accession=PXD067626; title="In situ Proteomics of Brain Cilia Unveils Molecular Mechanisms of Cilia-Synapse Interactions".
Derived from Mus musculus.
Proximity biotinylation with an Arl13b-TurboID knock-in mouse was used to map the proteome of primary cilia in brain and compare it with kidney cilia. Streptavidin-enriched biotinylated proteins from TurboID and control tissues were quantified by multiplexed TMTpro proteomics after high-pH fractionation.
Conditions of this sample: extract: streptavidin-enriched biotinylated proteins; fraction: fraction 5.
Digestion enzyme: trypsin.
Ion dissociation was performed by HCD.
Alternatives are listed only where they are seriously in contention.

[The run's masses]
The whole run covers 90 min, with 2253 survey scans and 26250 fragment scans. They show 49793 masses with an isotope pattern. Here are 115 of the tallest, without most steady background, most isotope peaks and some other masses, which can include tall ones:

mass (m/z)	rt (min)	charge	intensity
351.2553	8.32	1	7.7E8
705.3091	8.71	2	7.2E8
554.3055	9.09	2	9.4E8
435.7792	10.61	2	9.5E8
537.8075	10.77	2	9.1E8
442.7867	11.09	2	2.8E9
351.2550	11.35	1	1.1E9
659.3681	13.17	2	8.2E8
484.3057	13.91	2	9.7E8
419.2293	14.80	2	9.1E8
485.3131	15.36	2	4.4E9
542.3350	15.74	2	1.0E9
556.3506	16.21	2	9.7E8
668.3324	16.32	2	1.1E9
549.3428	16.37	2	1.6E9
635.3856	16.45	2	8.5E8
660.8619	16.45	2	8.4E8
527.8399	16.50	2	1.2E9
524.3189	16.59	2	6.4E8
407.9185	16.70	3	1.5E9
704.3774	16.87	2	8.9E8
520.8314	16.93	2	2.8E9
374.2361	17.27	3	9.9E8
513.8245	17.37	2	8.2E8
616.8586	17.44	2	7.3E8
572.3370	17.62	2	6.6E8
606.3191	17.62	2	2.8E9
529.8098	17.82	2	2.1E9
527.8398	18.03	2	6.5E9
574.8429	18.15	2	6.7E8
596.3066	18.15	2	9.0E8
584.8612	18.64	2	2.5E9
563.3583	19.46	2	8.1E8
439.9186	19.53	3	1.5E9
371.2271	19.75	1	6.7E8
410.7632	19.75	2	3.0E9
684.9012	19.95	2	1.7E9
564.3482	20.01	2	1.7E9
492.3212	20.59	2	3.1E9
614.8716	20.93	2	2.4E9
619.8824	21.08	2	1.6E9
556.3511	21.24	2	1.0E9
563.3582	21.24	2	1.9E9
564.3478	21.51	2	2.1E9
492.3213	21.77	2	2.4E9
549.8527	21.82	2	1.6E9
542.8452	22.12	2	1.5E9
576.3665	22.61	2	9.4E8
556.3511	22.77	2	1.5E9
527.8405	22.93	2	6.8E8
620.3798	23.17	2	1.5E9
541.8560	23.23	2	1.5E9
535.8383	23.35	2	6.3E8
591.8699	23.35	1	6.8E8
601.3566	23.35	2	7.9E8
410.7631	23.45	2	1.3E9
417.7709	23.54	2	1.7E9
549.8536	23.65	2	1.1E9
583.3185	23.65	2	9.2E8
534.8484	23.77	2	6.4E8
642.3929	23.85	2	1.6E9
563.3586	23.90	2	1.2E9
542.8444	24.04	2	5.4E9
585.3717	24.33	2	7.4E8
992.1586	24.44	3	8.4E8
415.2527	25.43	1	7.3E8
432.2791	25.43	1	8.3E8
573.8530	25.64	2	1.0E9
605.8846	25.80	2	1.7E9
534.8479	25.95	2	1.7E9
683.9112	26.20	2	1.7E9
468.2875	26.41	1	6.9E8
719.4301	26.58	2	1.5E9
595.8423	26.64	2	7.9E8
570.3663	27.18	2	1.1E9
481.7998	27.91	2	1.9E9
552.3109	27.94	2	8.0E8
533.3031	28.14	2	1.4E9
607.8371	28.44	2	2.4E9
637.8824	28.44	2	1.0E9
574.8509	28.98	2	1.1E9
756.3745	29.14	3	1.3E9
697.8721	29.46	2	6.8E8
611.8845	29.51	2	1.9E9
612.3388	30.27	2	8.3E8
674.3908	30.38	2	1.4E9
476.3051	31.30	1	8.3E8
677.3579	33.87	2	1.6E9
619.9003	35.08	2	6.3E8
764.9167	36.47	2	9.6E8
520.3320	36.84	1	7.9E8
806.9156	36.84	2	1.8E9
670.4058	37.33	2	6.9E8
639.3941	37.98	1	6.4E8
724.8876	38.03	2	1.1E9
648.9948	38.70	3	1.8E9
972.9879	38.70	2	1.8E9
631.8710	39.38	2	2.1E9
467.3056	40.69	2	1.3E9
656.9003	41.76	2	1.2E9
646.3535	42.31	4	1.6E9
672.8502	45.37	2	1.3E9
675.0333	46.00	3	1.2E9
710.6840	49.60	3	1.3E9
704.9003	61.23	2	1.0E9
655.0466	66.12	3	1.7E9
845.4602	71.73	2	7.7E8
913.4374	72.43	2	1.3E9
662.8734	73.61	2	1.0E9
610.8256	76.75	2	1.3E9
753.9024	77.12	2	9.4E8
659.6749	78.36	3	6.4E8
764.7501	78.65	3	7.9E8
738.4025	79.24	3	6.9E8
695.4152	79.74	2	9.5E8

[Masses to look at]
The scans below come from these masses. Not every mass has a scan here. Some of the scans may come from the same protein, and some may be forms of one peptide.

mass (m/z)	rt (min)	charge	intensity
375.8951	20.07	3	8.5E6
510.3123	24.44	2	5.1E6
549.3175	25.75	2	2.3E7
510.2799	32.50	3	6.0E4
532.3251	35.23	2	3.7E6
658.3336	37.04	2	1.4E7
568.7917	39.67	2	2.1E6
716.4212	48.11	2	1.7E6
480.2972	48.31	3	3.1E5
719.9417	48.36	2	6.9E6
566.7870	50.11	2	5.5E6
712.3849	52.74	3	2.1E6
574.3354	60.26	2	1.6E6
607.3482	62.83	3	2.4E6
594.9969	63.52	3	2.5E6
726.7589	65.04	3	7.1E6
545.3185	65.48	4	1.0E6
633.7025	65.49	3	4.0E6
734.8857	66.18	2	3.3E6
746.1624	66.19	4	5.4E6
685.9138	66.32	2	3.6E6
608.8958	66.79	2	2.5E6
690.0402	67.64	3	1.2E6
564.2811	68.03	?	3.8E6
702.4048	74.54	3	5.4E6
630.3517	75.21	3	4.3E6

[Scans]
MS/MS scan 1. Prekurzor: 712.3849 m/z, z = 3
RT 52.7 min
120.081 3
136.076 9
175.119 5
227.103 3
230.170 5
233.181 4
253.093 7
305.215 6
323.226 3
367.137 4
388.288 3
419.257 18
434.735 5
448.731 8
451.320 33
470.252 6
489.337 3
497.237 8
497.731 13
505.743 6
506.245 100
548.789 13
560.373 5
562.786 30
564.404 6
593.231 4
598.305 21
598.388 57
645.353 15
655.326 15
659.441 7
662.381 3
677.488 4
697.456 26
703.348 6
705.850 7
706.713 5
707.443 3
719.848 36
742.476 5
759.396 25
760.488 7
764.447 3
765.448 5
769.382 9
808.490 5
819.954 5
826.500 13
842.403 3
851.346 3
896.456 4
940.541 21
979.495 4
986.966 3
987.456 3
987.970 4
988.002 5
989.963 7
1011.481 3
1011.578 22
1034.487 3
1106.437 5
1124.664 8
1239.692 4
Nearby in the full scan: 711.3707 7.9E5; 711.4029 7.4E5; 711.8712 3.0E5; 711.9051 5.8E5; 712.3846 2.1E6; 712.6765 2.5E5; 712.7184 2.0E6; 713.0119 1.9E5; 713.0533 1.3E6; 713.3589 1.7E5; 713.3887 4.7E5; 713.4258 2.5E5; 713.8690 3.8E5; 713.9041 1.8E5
Top candidate: (tmtpro)-NPENHDIANEVFK(tmtpro) (near certain, 99%)
From: Sacsin (Sacs, Q9JLC8)
Labelled peaks: {"immonium F": 120.081, "int. PE": 227.103, "int. HD": 253.093, "whole tag": 305.215, "int. NHD": 367.137, "b1": 419.257, "b5++": 448.731, "y1": 451.320, "b6-H2O++": 497.237, "b6-NH3++": 497.731, "b6++": 506.245, "b7++": 562.786, "int. PENHD": 593.231, "b8++": 598.305, "y2": 598.388, "b3": 645.353, "b9++": 655.326, "y3": 697.456, "prec-NH3+++": 706.713, "b10++": 719.848, "b4": 759.396, "b11++": 769.382, "y4-H2O": 808.490, "y4": 826.500, "b5": 896.456, "y5": 940.541, "b6": 1011.481, "y6": 1011.578, "y7": 1124.664, "y8": 1239.692}

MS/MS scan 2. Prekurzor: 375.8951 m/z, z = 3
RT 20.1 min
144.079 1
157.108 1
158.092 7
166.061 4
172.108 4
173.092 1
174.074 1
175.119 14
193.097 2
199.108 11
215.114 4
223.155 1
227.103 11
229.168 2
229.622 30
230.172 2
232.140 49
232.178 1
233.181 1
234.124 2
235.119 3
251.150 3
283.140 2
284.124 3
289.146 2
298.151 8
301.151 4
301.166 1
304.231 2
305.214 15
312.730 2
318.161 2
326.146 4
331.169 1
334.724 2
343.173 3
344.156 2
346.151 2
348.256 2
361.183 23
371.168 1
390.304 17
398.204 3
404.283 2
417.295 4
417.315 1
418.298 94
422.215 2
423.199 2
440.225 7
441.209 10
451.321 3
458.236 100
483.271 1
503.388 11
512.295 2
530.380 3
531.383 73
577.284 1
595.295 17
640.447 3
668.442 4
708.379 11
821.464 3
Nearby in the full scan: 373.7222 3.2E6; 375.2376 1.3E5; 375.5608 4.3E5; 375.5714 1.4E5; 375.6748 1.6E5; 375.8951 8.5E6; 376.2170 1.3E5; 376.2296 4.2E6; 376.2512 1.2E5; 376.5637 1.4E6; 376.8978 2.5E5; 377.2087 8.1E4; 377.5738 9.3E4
Top candidate: (tmtpro)-LIHPEGR (near certain, 99%)
From: Sacsin (Sacs, Q9JLC8)
Labelled peaks: {"y1-H2O": 157.108, "y1-NH3": 158.092, "y1": 175.119, "int. PE-CO": 199.108, "y2-NH3": 215.114, "int. IH-CO": 223.155, "int. PE": 227.103, "y4++": 229.622, "y2": 232.140, "int. HP": 235.119, "int. IH": 251.150, "int. PEG": 284.124, "y5-H2O++": 289.146, "y5++": 298.151, "whole tag": 305.214, "b3++": 334.724, "y3-H2O": 343.173, "y3-NH3": 344.156, "y3": 361.183, "a1": 390.304, "b1": 418.298, "y4-H2O": 440.225, "y4-NH3": 441.209, "y4": 458.236, "a2": 503.388, "b2": 531.383, "y5-H2O": 577.284, "y5": 595.295, "a3": 640.447, "b3": 668.442, "y6": 708.379}

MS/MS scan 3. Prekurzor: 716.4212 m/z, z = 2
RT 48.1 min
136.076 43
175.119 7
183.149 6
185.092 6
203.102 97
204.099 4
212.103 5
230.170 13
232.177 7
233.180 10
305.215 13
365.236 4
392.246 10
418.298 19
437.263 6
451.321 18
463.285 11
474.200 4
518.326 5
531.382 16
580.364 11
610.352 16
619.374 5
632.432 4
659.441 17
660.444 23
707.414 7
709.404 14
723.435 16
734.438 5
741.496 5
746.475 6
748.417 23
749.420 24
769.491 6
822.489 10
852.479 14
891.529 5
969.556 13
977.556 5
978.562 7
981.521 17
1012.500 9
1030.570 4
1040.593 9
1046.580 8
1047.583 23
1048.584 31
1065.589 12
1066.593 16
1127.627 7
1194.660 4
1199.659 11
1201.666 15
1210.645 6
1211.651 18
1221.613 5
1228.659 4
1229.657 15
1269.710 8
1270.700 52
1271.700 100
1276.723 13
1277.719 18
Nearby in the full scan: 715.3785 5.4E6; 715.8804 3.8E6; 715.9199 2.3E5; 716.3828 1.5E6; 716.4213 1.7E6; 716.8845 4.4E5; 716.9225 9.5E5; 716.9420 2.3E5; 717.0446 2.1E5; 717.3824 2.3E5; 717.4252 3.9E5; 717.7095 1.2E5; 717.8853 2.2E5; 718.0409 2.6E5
Top candidate: (tmtpro)-SAFLEEK(tmtpro) (near certain, 99%)
From: Sacsin (Sacs, Q9JLC8)
Labelled peaks: {"whole tag": 305.215, "b1": 392.246, "y1": 451.321, "b2": 463.285, "y2": 580.364, "b3": 610.352, "prec-H2O++": 707.414, "y3": 709.404, "b4": 723.435, "y4": 822.489, "b5": 852.479, "y5": 969.556, "b6": 981.521, "y6": 1040.593}

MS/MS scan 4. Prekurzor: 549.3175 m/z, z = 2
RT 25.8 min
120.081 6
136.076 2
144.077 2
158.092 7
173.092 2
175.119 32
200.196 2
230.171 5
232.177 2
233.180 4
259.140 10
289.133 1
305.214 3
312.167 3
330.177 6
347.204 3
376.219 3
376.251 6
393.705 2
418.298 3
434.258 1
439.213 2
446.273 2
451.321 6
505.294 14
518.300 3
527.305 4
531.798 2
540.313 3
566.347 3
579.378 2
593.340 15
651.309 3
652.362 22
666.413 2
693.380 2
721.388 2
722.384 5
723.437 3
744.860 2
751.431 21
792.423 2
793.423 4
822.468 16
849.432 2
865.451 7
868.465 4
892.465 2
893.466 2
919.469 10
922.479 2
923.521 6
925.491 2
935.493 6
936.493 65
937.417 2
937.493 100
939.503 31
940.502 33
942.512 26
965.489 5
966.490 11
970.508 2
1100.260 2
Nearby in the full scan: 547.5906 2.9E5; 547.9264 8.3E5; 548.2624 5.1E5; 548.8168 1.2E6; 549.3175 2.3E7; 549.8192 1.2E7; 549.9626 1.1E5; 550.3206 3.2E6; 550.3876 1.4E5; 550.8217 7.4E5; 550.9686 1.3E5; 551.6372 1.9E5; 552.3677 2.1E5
Top candidate: (tmtpro)-AEFVATR (near certain, 99%)
From: VPS35 endosomal protein-sorting factor-like (Vps35l, Q8BWQ6)
Labelled peaks: {"immonium F": 120.081, "y1-NH3": 158.092, "y1": 175.119, "y2-NH3": 259.140, "whole tag": 305.214, "y3-NH3": 330.177, "y3": 347.204, "b1": 376.251, "y4": 446.273, "b2": 505.294, "prec-H2O++": 540.313, "y5": 593.340, "b3": 652.362, "y6": 722.384, "a4": 723.437, "b4": 751.431, "b5": 822.468, "b6": 923.521}

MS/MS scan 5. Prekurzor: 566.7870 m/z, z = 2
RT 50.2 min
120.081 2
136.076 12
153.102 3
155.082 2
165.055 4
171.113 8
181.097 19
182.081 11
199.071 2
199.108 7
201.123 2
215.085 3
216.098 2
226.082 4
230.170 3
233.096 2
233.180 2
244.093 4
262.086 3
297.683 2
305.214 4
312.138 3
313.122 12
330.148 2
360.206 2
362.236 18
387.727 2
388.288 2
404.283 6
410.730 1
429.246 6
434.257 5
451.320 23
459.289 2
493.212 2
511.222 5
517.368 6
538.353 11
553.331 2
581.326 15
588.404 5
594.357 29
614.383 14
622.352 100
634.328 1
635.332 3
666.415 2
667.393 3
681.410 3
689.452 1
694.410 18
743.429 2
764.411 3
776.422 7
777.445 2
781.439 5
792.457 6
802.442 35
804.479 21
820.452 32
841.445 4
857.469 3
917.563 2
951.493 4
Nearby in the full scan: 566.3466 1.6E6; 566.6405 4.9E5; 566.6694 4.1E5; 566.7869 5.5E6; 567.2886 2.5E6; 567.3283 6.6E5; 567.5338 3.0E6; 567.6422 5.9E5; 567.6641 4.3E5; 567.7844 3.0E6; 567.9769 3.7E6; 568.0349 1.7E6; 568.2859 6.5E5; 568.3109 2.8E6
Top candidate: (tmtpro)-GPYPTMY (very likely, 95%)
From: Methylmalonyl-CoA mutase, mitochondrial (Mmut, P16332)
Labelled peaks: {"immonium Y": 136.076, "int. PT-CO": 171.113, "int. PT-H2O": 181.097, "y1": 182.081, "int. PT": 199.108, "int. TM-H2O": 215.085, "int. TM": 233.096, "whole tag": 305.214, "int. PTM-H2O": 312.138, "y2": 313.122, "int. PTM": 330.148, "b1": 362.236, "b2": 459.289, "y4-H2O": 493.212, "y4": 511.222, "a3": 594.357, "b3": 622.352, "a5": 792.457, "b5-H2O": 802.442, "b5": 820.452, "b6": 951.493}

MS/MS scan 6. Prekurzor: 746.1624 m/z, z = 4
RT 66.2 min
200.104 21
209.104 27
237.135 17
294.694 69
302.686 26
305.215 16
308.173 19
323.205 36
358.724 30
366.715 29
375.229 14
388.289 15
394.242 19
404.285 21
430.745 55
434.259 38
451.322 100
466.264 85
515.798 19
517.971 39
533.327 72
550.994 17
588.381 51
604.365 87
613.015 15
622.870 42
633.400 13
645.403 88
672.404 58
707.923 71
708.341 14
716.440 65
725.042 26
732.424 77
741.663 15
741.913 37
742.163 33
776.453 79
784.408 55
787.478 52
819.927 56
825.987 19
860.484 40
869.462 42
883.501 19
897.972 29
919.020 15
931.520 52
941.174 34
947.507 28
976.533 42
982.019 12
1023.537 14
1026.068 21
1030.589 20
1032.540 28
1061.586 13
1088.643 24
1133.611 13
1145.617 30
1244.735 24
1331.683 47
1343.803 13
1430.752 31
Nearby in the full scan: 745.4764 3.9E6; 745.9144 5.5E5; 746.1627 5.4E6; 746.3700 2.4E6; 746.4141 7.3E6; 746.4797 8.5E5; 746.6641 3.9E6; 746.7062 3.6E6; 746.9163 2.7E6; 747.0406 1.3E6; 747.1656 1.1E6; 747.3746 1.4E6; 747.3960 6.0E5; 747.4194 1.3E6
Top candidate: (tmtpro)-EVAQQAVDADVHAVGVSTLAAGHK(tmtpro) (near certain, 99%)
From: Methylmalonyl-CoA mutase, mitochondrial (Mmut, P16332)
Labelled peaks: {"int. AQ": 200.104, "int. HA": 209.104, "int. VH": 237.135, "y2++": 294.694, "whole tag": 305.215, "int. VHA": 308.173, "y3++": 323.205, "y4++": 358.724, "y5++": 394.242, "b1": 434.259, "y1": 451.322, "y13+++": 517.971, "b2": 533.327, "y14+++": 550.994, "y2": 588.381, "b3": 604.365, "y16+++": 613.015, "y10++": 622.870, "y3": 645.403, "y11++": 672.404, "y12++": 707.923, "y4": 716.440, "b4": 732.424, "prec-H2O++++": 741.663, "prec-NH3++++": 741.913, "prec-NH3++++ iso1": 742.163, "y13++": 776.453, "b12++": 784.408, "y5": 787.478, "b13++": 819.927, "y14++": 825.987, "b5": 860.484, "b14++": 869.462, "y15++": 883.501, "b15++": 897.972, "y16++": 919.020, "b6": 931.520, "b16++": 947.507, "y17++": 976.533, "b17-H2O++": 982.019, "y18++": 1026.068, "b7": 1030.589, "b18-H2O++": 1032.540, "y19++": 1061.586, "y8": 1088.643, "b20++": 1133.611, "b8": 1145.617, "y10": 1244.735, "b10": 1331.683, "y11": 1343.803, "b11": 1430.752}

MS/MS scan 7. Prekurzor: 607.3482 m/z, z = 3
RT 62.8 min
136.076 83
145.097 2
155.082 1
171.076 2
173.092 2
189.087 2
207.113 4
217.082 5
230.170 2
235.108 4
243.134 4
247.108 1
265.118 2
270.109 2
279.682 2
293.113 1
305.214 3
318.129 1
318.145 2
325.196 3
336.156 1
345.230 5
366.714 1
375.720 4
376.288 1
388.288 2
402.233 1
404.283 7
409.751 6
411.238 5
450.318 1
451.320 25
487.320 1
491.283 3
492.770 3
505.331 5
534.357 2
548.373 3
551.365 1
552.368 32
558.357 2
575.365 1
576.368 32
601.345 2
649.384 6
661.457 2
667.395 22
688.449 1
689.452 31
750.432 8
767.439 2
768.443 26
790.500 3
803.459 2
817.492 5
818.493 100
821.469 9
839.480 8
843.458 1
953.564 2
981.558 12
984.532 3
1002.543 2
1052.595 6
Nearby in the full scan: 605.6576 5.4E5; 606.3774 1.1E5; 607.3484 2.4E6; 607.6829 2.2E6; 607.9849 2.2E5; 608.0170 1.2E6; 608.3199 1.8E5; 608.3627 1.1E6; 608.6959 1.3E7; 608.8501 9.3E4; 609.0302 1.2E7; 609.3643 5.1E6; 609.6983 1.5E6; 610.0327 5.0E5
Top candidate: (tmtpro)-FLASLTDTSEK(tmtpro) (likely, 65%)
From: Sacsin (Sacs, Q9JLC8), if the peptide is right
Labelled peaks: {"whole tag": 305.214, "int. TDT": 318.129, "y3-H2O++": 325.196, "y4-H2O++": 375.720, "y1": 451.320, "prec-H2O+++": 601.345, "y3-H2O": 649.384, "y3": 667.395, "y4-H2O": 750.432, "y4": 768.443, "b7": 1052.595}

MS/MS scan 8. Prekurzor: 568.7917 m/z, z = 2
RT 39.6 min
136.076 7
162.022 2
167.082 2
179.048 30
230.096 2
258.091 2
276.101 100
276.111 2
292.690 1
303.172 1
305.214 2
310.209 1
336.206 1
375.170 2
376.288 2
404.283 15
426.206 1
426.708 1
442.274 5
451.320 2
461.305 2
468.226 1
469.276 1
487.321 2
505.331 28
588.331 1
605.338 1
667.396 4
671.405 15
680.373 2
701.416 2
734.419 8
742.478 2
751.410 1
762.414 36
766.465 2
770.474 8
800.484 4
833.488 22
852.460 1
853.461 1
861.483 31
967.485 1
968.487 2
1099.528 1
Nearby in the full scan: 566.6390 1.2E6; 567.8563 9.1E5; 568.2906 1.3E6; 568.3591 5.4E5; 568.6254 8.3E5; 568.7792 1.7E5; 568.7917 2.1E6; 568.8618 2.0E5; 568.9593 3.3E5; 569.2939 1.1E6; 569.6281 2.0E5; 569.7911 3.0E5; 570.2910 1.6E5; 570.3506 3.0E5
Top candidate: (tmtpro)-VTPC(cam)VPC(cam) (very likely, 95%)
From: Sacsin (Sacs, Q9JLC8)
Labelled peaks: {"y1": 179.048, "y2-H2O": 258.091, "y2": 276.101, "whole tag": 305.214, "y3": 375.170, "a1": 376.288, "b1": 404.283, "b2-H2O": 487.321, "b2": 505.331, "a4": 734.419, "b4": 762.414, "a5": 833.488, "b5": 861.483}

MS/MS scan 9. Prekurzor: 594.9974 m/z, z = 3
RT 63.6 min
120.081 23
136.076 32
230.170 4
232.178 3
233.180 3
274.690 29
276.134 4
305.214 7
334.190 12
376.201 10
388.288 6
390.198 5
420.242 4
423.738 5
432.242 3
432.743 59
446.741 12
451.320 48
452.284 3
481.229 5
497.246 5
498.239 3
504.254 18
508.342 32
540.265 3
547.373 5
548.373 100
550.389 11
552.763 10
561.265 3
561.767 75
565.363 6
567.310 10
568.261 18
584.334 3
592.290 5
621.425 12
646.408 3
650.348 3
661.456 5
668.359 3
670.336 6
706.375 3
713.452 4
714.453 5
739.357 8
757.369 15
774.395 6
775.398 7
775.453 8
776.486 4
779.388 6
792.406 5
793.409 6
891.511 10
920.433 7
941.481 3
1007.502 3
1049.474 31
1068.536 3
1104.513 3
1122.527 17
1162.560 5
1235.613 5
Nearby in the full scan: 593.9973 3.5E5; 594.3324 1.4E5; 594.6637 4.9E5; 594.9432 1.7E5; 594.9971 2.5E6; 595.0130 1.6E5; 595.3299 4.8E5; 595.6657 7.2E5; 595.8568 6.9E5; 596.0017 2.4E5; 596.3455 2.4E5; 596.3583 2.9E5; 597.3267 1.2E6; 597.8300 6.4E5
Top candidate: (tmtpro)-SYDSYEILGK(tmtpro) (near certain, 99%)
From: Small subunit processome component 20 homolog (Utp20, Q5XG71)
Labelled peaks: {"immonium Y": 136.076, "whole tag": 305.214, "y1": 451.320, "y2": 508.342, "y3": 621.425, "b3": 670.336, "b4-H2O": 739.357, "b4": 757.369, "b5": 920.433, "b6": 1049.474, "b7": 1162.560}

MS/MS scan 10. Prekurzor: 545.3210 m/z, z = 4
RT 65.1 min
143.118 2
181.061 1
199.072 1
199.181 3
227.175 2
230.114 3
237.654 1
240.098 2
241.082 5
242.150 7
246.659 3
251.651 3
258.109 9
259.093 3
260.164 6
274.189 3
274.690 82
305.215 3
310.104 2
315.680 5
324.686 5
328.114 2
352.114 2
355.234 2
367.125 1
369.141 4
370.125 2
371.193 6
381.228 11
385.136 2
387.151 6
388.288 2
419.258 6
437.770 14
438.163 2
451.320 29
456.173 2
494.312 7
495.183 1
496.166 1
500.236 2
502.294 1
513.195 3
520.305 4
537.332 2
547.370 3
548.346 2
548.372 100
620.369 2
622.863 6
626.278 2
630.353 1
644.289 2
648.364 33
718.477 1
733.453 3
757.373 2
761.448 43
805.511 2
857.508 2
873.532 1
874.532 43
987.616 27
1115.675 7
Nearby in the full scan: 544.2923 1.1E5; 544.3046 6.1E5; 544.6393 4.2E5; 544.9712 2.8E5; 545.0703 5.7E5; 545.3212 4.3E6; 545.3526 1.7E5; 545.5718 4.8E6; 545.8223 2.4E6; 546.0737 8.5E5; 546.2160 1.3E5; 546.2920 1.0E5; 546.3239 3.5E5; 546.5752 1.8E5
Top candidate: (tmtpro)-NTQIIIQEESGIPK(tmtpro) (near certain, 99%)
From: Methylmalonyl-CoA mutase, mitochondrial (Mmut, P16332)
Labelled peaks: {"int. II-CO": 199.181, "int. II": 227.175, "int. TQ": 230.114, "int. QE-H2O": 240.098, "int. EE-H2O": 241.082, "int. QI": 242.150, "int. QE": 258.109, "int. EE": 259.093, "y2++": 274.690, "whole tag": 305.215, "int. QII": 355.234, "int. QEE-H2O": 369.141, "int. IQE": 371.193, "int. QEE": 387.151, "b1": 419.258, "y1": 451.320, "int. IQEE": 500.236, "b2-H2O": 502.294, "b2": 520.305, "y2": 548.372, "a3": 620.369, "b3-H2O": 630.353, "b3": 648.364, "y4": 718.477, "a4": 733.453, "b4": 761.448, "y5": 805.511, "b5-NH3": 857.508, "b5": 874.532, "b6": 987.616, "b7": 1115.675}

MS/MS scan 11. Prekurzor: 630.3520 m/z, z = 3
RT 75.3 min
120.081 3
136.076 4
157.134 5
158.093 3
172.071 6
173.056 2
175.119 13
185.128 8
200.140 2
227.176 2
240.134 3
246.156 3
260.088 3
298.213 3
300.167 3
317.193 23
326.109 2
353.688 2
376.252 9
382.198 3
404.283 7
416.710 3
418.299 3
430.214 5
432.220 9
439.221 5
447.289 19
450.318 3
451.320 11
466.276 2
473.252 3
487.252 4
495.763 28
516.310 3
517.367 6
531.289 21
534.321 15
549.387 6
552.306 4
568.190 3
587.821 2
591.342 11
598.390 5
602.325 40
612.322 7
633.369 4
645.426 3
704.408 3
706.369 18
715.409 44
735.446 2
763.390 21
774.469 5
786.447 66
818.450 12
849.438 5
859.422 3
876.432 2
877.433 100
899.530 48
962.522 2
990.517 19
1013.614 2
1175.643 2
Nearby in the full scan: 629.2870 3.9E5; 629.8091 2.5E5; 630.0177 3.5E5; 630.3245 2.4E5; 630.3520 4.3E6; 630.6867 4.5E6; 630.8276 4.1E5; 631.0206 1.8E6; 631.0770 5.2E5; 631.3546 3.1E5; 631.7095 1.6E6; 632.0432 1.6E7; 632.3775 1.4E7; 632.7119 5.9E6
Top candidate: (tmtpro)-AASGDGNILALAVDAAR (near certain, 99%)
From: Methylmalonyl-CoA mutase, mitochondrial (Mmut, P16332)
Labelled peaks: {"int. LA-CO": 157.134, "y1-NH3": 158.093, "int. GN": 172.071, "int. GD": 173.056, "y1": 175.119, "int. LA": 185.128, "int. IL": 227.176, "y2": 246.156, "int. SGD": 260.088, "int. ILA": 298.213, "y3-NH3": 300.167, "y3": 317.193, "b1": 376.252, "y4": 432.220, "b2": 447.289, "b3-H2O": 516.310, "y5": 531.289, "b3": 534.321, "b4": 591.342, "y6": 602.325, "b5": 706.369, "y7": 715.409, "b6": 763.390, "y8": 786.447, "a7": 849.438, "b7-H2O": 859.422, "b7": 877.433, "y9": 899.530, "a8": 962.522, "b8": 990.517}

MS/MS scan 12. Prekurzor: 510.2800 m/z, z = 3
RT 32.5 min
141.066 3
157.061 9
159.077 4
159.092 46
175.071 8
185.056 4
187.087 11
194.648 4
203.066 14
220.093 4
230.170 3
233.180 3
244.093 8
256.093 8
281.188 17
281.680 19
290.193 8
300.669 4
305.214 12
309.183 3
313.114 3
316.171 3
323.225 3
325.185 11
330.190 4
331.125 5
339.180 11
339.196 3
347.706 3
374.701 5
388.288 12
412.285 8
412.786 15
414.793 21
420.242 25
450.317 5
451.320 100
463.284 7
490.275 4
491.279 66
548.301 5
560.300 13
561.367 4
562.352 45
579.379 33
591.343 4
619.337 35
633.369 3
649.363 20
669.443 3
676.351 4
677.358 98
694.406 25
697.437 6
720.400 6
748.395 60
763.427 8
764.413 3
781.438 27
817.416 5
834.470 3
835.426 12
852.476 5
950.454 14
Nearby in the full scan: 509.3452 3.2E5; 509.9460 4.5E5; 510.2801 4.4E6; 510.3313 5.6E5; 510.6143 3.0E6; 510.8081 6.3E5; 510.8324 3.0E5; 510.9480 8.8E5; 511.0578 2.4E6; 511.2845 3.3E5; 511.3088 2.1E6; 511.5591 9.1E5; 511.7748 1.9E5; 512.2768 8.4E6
Top candidate: (tmtpro)-DAWASDQK(tmtpro) (near certain, 99%)
From: VPS35 endosomal protein-sorting factor-like (Vps35l, Q8BWQ6)
Labelled peaks: {"int. AS-H2O": 141.066, "int. AS": 159.077, "immonium W": 159.092, "int. SD-CO": 175.071, "int. SD-H2O": 185.056, "int. SD": 203.066, "int. DQ": 244.093, "y2-NH3++": 281.680, "y2++": 290.193, "whole tag": 305.214, "int. SDQ-H2O": 313.114, "int. SDQ": 331.125, "y3-NH3++": 339.196, "y3++": 347.706, "b1": 420.242, "y1": 451.320, "a2": 463.284, "b2": 491.279, "y2-H2O": 561.367, "y2-NH3": 562.352, "y2": 579.379, "a3": 649.363, "b3": 677.358, "y3": 694.406, "a4": 720.400, "b4": 748.395, "y4-H2O": 763.427, "y4-NH3": 764.413, "y4": 781.438, "b5-H2O": 817.416, "y5-H2O": 834.470, "b5": 835.426, "y5": 852.476, "b6": 950.454}

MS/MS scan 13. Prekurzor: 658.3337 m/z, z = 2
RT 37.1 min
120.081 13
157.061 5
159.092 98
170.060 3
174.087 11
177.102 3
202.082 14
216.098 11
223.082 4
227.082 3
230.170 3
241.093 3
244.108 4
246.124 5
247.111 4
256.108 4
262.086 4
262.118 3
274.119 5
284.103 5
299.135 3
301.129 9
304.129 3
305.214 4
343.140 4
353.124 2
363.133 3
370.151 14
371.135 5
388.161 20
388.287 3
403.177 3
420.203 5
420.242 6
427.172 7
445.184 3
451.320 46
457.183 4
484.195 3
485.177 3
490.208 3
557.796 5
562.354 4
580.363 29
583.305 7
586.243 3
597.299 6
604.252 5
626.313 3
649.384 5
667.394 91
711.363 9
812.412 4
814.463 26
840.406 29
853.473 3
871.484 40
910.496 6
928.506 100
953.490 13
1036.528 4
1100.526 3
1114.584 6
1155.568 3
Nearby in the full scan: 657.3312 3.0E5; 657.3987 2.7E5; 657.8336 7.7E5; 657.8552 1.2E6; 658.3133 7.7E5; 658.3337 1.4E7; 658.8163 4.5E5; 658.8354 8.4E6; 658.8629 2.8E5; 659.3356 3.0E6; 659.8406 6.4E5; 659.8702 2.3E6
Top candidate: NSWGGFSEK(tmtpro) (near certain, 99%)
From: Atlastin-1 (Atl1, Q8BH66)
Labelled peaks: {"immonium F": 120.081, "immonium W": 159.092, "a2": 174.087, "b2": 202.082, "int. WG": 244.108, "int. SW-CO": 246.124, "int. SW-H2O": 256.108, "int. GGF": 262.118, "int. SW": 274.119, "int. WGG": 301.129, "whole tag": 305.214, "b3-H2O": 370.151, "b3-NH3": 371.135, "b3": 388.161, "b4-H2O": 427.172, "b4": 445.184, "y1": 451.320, "b5-H2O": 484.195, "b5-NH3": 485.177, "y7++": 557.796, "y2-H2O": 562.354, "y2": 580.363, "y3-H2O": 649.384, "y3": 667.394, "y4": 814.463, "y5-H2O": 853.473, "y5": 871.484, "y6-H2O": 910.496, "y6": 928.506, "y7": 1114.584}

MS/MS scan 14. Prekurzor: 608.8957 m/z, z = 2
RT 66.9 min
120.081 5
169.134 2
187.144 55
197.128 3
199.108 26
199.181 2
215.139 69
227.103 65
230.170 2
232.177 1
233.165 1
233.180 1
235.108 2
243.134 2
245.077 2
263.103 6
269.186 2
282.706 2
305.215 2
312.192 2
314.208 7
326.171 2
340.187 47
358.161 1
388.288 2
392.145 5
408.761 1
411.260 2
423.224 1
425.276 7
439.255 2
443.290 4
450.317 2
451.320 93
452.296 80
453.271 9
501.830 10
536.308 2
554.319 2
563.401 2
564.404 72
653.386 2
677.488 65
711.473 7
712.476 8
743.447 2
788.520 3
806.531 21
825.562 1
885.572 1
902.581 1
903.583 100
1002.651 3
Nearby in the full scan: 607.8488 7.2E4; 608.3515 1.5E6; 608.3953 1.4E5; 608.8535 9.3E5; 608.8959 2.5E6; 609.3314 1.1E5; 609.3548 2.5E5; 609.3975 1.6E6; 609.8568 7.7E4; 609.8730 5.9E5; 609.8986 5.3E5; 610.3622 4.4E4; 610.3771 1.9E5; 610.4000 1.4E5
Top candidate: TLVPELIK(tmtpro) (near certain, 99%)
From: Methylmalonyl-CoA mutase, mitochondrial (Mmut, P16332)
Labelled peaks: {"a2": 187.144, "b2-H2O": 197.128, "int. PE-CO": 199.108, "b2": 215.139, "int. PE": 227.103, "int. EL": 243.134, "whole tag": 305.215, "b3": 314.208, "int. VPE": 326.171, "int. PEL": 340.187, "b4": 411.260, "int. LVPE": 439.255, "y5-H2O++": 443.290, "y1": 451.320, "y5++": 452.296, "int. PELI": 453.271, "y6++": 501.830, "y2": 564.404, "b6": 653.386, "y3": 677.488, "y4-H2O": 788.520, "y4": 806.531, "y5-H2O": 885.572, "y5": 903.583, "y6": 1002.651}

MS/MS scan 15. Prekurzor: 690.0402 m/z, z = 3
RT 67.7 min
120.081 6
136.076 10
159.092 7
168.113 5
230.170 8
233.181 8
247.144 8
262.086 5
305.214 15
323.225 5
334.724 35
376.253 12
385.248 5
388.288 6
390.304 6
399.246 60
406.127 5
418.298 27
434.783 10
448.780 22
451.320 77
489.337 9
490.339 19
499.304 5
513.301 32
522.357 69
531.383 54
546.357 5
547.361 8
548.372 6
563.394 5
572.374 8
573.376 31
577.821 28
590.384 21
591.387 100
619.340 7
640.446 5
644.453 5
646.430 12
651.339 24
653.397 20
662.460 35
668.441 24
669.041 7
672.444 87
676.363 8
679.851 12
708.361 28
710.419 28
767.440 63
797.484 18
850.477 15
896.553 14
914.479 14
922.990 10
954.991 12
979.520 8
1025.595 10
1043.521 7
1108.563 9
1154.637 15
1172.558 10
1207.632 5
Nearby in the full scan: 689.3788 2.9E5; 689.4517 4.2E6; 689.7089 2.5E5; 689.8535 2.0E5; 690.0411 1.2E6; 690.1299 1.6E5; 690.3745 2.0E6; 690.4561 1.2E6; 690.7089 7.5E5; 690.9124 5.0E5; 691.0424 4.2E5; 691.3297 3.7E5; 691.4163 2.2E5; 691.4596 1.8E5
Top candidate: (tmtpro)-LIHEVEEM(ox)GGMAK(tmtpro) (near certain, 99%)
From: a variant or close relative of Methylmalonyl-CoA mutase, mitochondrial (Mmut, P16332)
Labelled peaks: {"int. M(ox)GG": 262.086, "whole tag": 305.214, "b3++": 334.724, "a1": 390.304, "b4++": 399.246, "int. EEM(ox)": 406.127, "b1": 418.298, "b5++": 448.780, "y1": 451.320, "b6++": 513.301, "y2": 522.357, "b2": 531.383, "b7++": 577.821, "a3": 640.446, "b8++": 651.339, "y3": 653.397, "b3": 668.441, "b9++": 679.851, "b10++": 708.361, "y4": 710.419, "y5": 767.440, "b4": 797.484, "y6-CH4SO": 850.477, "b5": 896.553, "y6": 914.479, "y7-CH4SO": 979.520, "b6": 1025.595, "y7": 1043.521, "y8-CH4SO": 1108.563, "b7": 1154.637, "y8": 1172.558, "y9-CH4SO": 1207.632}

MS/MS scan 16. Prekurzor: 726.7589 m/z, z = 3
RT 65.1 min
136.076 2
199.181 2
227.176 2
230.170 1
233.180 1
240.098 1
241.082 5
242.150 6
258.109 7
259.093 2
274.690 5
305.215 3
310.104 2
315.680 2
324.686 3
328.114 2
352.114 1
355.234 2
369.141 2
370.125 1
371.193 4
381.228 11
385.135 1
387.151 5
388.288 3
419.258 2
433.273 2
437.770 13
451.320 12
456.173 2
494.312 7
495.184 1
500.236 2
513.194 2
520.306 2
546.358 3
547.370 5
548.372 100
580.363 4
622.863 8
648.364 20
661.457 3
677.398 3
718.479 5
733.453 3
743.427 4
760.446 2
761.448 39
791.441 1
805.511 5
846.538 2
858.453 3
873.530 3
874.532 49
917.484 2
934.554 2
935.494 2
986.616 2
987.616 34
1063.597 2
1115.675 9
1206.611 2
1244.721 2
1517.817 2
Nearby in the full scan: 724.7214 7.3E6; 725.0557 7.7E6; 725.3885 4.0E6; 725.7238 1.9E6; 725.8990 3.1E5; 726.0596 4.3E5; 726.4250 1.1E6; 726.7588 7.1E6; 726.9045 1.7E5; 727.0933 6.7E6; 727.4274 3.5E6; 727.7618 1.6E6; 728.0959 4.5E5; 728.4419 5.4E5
Same neutral mass as scan 10, in a different charge state and at about the same time. Shared peaks include scan 10's b5, b6, b7, y1, y2, y2++, y4 and y5.
Top candidate: (tmtpro)-NTQIIIQEESGIPK(tmtpro) (near certain, 99%)
From: Methylmalonyl-CoA mutase, mitochondrial (Mmut, P16332)
Labelled peaks: {"int. II-CO": 199.181, "int. II": 227.176, "int. QE-H2O": 240.098, "int. EE-H2O": 241.082, "int. QI": 242.150, "int. QE": 258.109, "int. EE": 259.093, "y2++": 274.690, "whole tag": 305.215, "int. QII": 355.234, "int. QEE-H2O": 369.141, "int. IQE": 371.193, "int. QEE": 387.151, "b1": 419.258, "y1": 451.320, "int. IQEE": 500.236, "b2": 520.306, "y2": 548.372, "b3": 648.364, "y3": 661.457, "y4": 718.479, "a4": 733.453, "b4": 761.448, "y5": 805.511, "a5": 846.538, "b5": 874.532, "y6": 934.554, "b6": 987.616, "y7": 1063.597, "b7": 1115.675, "b8": 1244.721, "b11": 1517.817}

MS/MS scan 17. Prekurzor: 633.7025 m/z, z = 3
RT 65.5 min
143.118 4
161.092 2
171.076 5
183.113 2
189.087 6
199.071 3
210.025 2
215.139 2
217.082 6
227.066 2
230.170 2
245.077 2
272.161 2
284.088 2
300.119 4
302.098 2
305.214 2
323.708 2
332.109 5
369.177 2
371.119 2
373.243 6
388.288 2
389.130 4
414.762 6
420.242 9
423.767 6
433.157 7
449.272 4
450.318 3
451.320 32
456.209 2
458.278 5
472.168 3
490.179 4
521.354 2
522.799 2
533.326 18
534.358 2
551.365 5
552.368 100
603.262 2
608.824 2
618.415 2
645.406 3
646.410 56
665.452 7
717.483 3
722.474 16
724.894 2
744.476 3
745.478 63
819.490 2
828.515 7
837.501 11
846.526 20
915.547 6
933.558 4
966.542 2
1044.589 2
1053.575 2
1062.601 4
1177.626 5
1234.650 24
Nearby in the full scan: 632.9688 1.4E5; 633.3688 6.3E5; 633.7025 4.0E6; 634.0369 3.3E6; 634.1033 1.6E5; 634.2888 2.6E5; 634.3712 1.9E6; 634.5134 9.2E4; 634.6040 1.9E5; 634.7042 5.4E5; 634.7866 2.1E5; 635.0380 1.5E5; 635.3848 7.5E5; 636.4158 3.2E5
Top candidate: (tmtpro)-DILVTSEDGITK(tmtpro) (near certain, 99%)
From: Enoyl-CoA delta isomerase 2 (Eci2, Q9WUR2) (or a close relative)
Labelled peaks: {"int. TS-CO": 161.092, "int. TS-H2O": 171.076, "int. TS": 189.087, "int. SE-H2O": 199.071, "int. IT": 215.139, "int. SE": 217.082, "int. ED-H2O": 227.066, "int. ED": 245.077, "int. GIT": 272.161, "int. EDG-H2O": 284.088, "int. EDG": 302.098, "whole tag": 305.214, "int. SED": 332.109, "int. SEDG": 389.130, "b1": 420.242, "int. TSED": 433.157, "y1": 451.320, "b2": 533.326, "y2-H2O": 534.358, "y2": 552.368, "a3": 618.415, "b3": 646.410, "y3": 665.452, "a4": 717.483, "y4": 722.474, "b4": 745.478, "y5-H2O": 819.490, "b5-H2O": 828.515, "y5": 837.501, "b5": 846.526, "b6-H2O": 915.547, "b6": 933.558, "y6": 966.542, "b7-H2O": 1044.589, "y7": 1053.575, "b7": 1062.601, "b8": 1177.626, "b9": 1234.650}

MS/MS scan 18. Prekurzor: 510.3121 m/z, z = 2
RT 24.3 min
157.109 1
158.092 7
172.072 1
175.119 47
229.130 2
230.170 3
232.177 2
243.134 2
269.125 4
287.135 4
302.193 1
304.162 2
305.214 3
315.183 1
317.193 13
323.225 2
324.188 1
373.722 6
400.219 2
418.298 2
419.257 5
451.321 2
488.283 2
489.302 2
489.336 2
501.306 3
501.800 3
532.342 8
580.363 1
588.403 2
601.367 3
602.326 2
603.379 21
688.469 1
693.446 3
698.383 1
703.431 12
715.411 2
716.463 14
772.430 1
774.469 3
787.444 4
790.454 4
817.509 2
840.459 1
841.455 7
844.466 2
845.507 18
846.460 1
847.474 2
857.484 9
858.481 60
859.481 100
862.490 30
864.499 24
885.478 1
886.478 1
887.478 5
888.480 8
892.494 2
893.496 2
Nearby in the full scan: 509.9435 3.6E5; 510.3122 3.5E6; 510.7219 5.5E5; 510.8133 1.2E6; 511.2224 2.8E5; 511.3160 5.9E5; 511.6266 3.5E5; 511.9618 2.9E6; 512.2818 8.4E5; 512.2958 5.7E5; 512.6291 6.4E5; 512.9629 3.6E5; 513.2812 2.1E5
Relative to scan 11, this peptide measures about 869.42 Da lighter. Recurring here: scan 11's y1, y3 and y6.
Top candidate: (tmtpro)-LAVDAAR (very likely, 90%); else (tmtpro)-AIVDAAR (long shot, 5%)
Different peptides fit this precursor.
From: Methylmalonyl-CoA mutase, mitochondrial (Mmut, P16332)
Labelled peaks (best match): {"y1-H2O": 157.109, "y1-NH3": 158.092, "y1": 175.119, "y2-NH3": 229.130, "whole tag": 305.214, "y3": 317.193, "b1": 418.298, "b2": 489.336, "prec-H2O++": 501.306, "prec-NH3++": 501.800, "b3": 588.403, "y6": 602.326, "b4": 703.431, "b5": 774.469, "a6": 817.509, "b6": 845.507}

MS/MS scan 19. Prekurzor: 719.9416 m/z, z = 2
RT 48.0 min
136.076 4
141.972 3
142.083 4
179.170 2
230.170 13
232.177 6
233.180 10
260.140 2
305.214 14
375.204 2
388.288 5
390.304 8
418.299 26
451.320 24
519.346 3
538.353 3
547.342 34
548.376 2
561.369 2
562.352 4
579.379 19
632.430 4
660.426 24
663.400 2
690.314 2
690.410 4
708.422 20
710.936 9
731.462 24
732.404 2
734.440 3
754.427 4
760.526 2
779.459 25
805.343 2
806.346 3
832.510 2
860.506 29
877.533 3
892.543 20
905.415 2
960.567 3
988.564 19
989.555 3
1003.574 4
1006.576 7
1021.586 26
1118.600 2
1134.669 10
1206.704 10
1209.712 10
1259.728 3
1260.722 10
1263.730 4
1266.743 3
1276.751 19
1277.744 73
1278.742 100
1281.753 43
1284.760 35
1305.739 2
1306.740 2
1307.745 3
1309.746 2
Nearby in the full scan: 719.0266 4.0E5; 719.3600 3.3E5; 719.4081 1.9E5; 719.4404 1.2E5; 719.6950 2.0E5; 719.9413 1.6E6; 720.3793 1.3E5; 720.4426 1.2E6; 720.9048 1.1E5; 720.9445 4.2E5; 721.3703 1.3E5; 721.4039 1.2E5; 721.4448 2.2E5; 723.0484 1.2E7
Top candidate: (tmtpro)-LELAEQK(tmtpro) (near certain, 99%)
From: Liprin-alpha-2 (Ppfia2, Q8BSS9)
Labelled peaks: {"whole tag": 305.214, "a1": 390.304, "b1": 418.299, "y1": 451.320, "a2": 519.346, "b2": 547.342, "y2-H2O": 561.369, "y2-NH3": 562.352, "y2": 579.379, "a3": 632.430, "b3": 660.426, "y3-H2O": 690.410, "y3": 708.422, "prec-H2O++": 710.936, "b4": 731.462, "y4": 779.459, "a5": 832.510, "b5": 860.506, "y5": 892.543, "a6": 960.567, "b6": 988.564, "y6-H2O": 1003.574, "y6": 1021.586}

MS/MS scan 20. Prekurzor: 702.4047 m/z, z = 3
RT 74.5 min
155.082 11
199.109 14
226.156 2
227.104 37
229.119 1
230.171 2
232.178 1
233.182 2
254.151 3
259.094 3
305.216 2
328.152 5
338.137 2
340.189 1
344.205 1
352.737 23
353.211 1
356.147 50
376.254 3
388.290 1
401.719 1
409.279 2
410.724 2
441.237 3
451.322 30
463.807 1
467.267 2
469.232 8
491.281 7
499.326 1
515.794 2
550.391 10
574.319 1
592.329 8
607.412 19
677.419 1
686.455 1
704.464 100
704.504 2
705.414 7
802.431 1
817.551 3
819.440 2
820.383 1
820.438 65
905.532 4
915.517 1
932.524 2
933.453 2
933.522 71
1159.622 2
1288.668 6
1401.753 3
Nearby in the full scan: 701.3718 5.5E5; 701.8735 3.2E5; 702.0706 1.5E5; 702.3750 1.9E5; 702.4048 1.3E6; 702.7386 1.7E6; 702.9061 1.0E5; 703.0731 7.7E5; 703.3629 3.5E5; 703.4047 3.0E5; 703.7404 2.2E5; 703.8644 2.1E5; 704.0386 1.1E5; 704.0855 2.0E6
Top candidate: (tmtpro)-ADTLDLPEELPGVK(tmtpro) (near certain, 99%)
From: Methylmalonyl-CoA mutase, mitochondrial (Mmut, P16332)
Labelled peaks: {"int. PG": 155.082, "int. PE-CO": 199.109, "int. PE": 227.104, "int. LD": 229.119, "int. PGV": 254.151, "int. EE": 259.094, "whole tag": 305.216, "int. PEE-H2O": 338.137, "int. LPE": 340.189, "y4++": 352.737, "int. PEE": 356.147, "b1": 376.254, "y5++": 409.279, "y1": 451.322, "int. LPEE": 469.232, "b2": 491.281, "y2": 550.391, "b3-H2O": 574.319, "b3": 592.329, "y3": 607.412, "a4": 677.419, "y4-H2O": 686.455, "y4": 704.464, "b4": 705.414, "b5-H2O": 802.431, "y5": 817.551, "b5": 820.438, "a6": 905.532, "b6-H2O": 915.517, "b6": 933.522, "b8": 1159.622, "b9": 1288.668, "b10": 1401.753}

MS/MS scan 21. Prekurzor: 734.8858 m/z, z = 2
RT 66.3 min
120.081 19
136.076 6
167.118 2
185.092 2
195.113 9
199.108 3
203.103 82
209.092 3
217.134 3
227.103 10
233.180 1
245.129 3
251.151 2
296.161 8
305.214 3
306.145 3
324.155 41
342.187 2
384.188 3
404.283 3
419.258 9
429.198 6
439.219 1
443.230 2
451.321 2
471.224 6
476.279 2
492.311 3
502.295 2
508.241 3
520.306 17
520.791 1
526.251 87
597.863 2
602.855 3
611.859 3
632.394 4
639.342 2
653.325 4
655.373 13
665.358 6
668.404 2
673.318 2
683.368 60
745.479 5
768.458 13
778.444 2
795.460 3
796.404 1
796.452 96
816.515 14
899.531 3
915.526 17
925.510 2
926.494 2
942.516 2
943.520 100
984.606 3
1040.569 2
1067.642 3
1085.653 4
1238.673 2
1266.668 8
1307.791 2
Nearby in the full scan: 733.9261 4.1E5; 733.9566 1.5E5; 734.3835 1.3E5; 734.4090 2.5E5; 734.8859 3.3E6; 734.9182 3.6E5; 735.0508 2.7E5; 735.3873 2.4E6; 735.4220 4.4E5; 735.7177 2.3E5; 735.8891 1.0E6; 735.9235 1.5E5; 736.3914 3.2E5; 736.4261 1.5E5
Top candidate: (tmtpro)-NTYIFPPEPS (near certain, 99%)
From: Methylmalonyl-CoA mutase, mitochondrial (Mmut, P16332)
Labelled peaks: {"immonium F": 120.081, "immonium Y": 136.076, "int. PP-CO": 167.118, "y2-H2O": 185.092, "int. PP": 195.113, "int. PE-CO": 199.108, "y2": 203.103, "int. PE-H2O": 209.092, "int. FP-CO": 217.134, "int. PE": 227.103, "int. FP": 245.129, "whole tag": 305.214, "int. PPE-H2O": 306.145, "int. PPE": 324.155, "b1": 419.258, "y4": 429.198, "int. FPPE": 471.224, "a2": 492.311, "b2-H2O": 502.295, "y5-H2O": 508.241, "b2": 520.306, "y5": 526.251, "a3": 655.373, "b3-H2O": 665.358, "y6": 673.318, "b3": 683.368, "a4": 768.458, "b4-H2O": 778.444, "b4": 796.452, "a5": 915.526, "b5-H2O": 925.510, "b5-NH3": 926.494, "b5": 943.520, "b6": 1040.569, "a8": 1238.673, "b8": 1266.668}

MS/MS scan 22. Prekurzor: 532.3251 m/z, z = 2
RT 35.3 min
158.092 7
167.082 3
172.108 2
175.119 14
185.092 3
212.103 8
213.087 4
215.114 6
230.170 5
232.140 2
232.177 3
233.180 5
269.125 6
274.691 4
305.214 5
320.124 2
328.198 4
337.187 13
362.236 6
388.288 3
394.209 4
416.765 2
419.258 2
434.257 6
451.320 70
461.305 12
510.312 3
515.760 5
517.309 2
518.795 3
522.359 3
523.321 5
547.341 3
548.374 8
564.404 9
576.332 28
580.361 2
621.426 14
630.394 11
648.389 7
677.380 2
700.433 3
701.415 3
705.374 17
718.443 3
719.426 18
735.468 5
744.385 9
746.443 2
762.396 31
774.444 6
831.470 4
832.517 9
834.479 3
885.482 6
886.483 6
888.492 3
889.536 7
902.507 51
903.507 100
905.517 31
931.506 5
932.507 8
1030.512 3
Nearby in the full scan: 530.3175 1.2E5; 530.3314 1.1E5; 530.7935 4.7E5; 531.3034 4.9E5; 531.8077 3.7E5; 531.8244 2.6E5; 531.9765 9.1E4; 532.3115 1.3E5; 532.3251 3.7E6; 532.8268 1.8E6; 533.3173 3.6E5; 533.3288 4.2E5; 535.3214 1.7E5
Top candidate: (tmtpro)-ELTALGR (near certain, 98%)
From: Methylmalonyl-CoA mutase, mitochondrial (Mmut, P16332) (or a close relative)
Labelled peaks: {"y1-NH3": 158.092, "y1": 175.119, "y2-NH3": 215.114, "y2": 232.140, "whole tag": 305.214, "y3-NH3": 328.198, "b1": 434.257, "y5": 517.309, "prec-H2O++": 523.321, "b2": 547.341, "y6": 630.394, "b3": 648.389, "b4-H2O": 701.415, "b4": 719.426, "b5": 832.517, "b6": 889.536}

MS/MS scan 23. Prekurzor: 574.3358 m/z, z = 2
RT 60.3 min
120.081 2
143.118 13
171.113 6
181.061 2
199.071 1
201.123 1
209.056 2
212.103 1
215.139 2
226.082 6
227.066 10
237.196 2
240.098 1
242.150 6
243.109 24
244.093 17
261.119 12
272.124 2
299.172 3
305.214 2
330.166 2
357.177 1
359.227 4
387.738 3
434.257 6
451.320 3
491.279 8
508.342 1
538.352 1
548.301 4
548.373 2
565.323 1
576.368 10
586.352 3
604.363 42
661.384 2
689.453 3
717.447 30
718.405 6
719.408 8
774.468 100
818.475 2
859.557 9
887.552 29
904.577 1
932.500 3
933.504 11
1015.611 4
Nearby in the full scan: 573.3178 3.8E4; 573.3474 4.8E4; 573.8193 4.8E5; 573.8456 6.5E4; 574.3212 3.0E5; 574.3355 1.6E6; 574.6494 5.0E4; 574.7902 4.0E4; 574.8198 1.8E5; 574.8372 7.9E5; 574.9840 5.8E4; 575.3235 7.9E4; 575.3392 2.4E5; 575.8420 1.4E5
Top candidate: (tmtpro)-EGLLGLQN (near certain, 99%)
From: CLIP-associating protein 2 (Clasp2, Q8BRT1) (or a close relative)
Labelled peaks: {"int. GL-CO": 143.118, "int. GL": 171.113, "int. LQ": 242.150, "y2-H2O": 243.109, "y2-NH3": 244.093, "y2": 261.119, "int. GLQ": 299.172, "whole tag": 305.214, "y3-NH3": 357.177, "b1": 434.257, "b2": 491.279, "a3": 576.368, "b3-H2O": 586.352, "b3": 604.363, "a4": 689.453, "b4": 717.447, "b5": 774.468, "a6": 859.557, "b6": 887.552, "b7": 1015.611}

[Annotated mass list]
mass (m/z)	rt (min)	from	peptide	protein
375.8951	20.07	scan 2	(tmtpro)-LIHPEGR	Sacs
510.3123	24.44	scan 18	(tmtpro)-LAVDAAR	Mmut
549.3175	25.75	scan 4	(tmtpro)-AEFVATR	Vps35l
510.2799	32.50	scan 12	(tmtpro)-DAWASDQK(tmtpro)	Vps35l
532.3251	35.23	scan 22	(tmtpro)-ELTALGR	Mmut (or a close relative)
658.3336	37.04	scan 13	NSWGGFSEK(tmtpro)	Atl1
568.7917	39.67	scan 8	(tmtpro)-VTPC(cam)VPC(cam)	Sacs
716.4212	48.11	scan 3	(tmtpro)-SAFLEEK(tmtpro)	Sacs
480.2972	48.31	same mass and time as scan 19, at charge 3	(tmtpro)-LELAEQK(tmtpro)	Ppfia2
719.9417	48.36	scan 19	(tmtpro)-LELAEQK(tmtpro)	Ppfia2
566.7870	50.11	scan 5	(tmtpro)-GPYPTMY	Mmut
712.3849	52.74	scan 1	(tmtpro)-NPENHDIANEVFK(tmtpro)	Sacs
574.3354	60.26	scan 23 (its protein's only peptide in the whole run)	(tmtpro)-EGLLGLQN	Clasp2 (or a close relative) (rests on one peptide)
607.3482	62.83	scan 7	(tmtpro)-FLASLTDTSEK(tmtpro) (uncertain)	Sacs, if the peptide is right
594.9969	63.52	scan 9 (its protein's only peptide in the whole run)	(tmtpro)-SYDSYEILGK(tmtpro)	Utp20 (rests on one peptide)
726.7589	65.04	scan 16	(tmtpro)-NTQIIIQEESGIPK(tmtpro)	Mmut
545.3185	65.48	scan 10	(tmtpro)-NTQIIIQEESGIPK(tmtpro)	Mmut
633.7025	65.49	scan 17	(tmtpro)-DILVTSEDGITK(tmtpro)	Eci2 (or a close relative)
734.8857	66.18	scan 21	(tmtpro)-NTYIFPPEPS	Mmut
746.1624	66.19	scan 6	(tmtpro)-EVAQQAVDADVHAVGVSTLAAGHK(tmtpro)	Mmut
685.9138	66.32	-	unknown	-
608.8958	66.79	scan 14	TLVPELIK(tmtpro)	Mmut
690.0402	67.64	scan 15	(tmtpro)-LIHEVEEM(ox)GGMAK(tmtpro)	a variant or close relative of Mmut
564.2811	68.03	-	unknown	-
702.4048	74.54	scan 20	(tmtpro)-ADTLDLPEELPGVK(tmtpro)	Mmut
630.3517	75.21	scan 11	(tmtpro)-AASGDGNILALAVDAAR	Mmut

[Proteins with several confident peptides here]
- Scans 1, 2, 3 and 8: 4 peptides of Sacsin (Sacs, Q9JLC8). These scans cover residues 2096-2102, 2115-2121, 3452-3458 and 4344-4356 of its 4582 residues. Scan 7 may belong here too.
- Scans 4 and 12: 2 peptides of VPS35 endosomal protein-sorting factor-like (Vps35l, Q8BWQ6). These scans cover residues 197-204 and 437-443 of its 963 residues.
- Scans 5, 6, 10, 11, 14, 15, 16, 18, 20, 21 and 22: 10 peptides of Methylmalonyl-CoA mutase, mitochondrial (Mmut, P16332) or of its close relatives.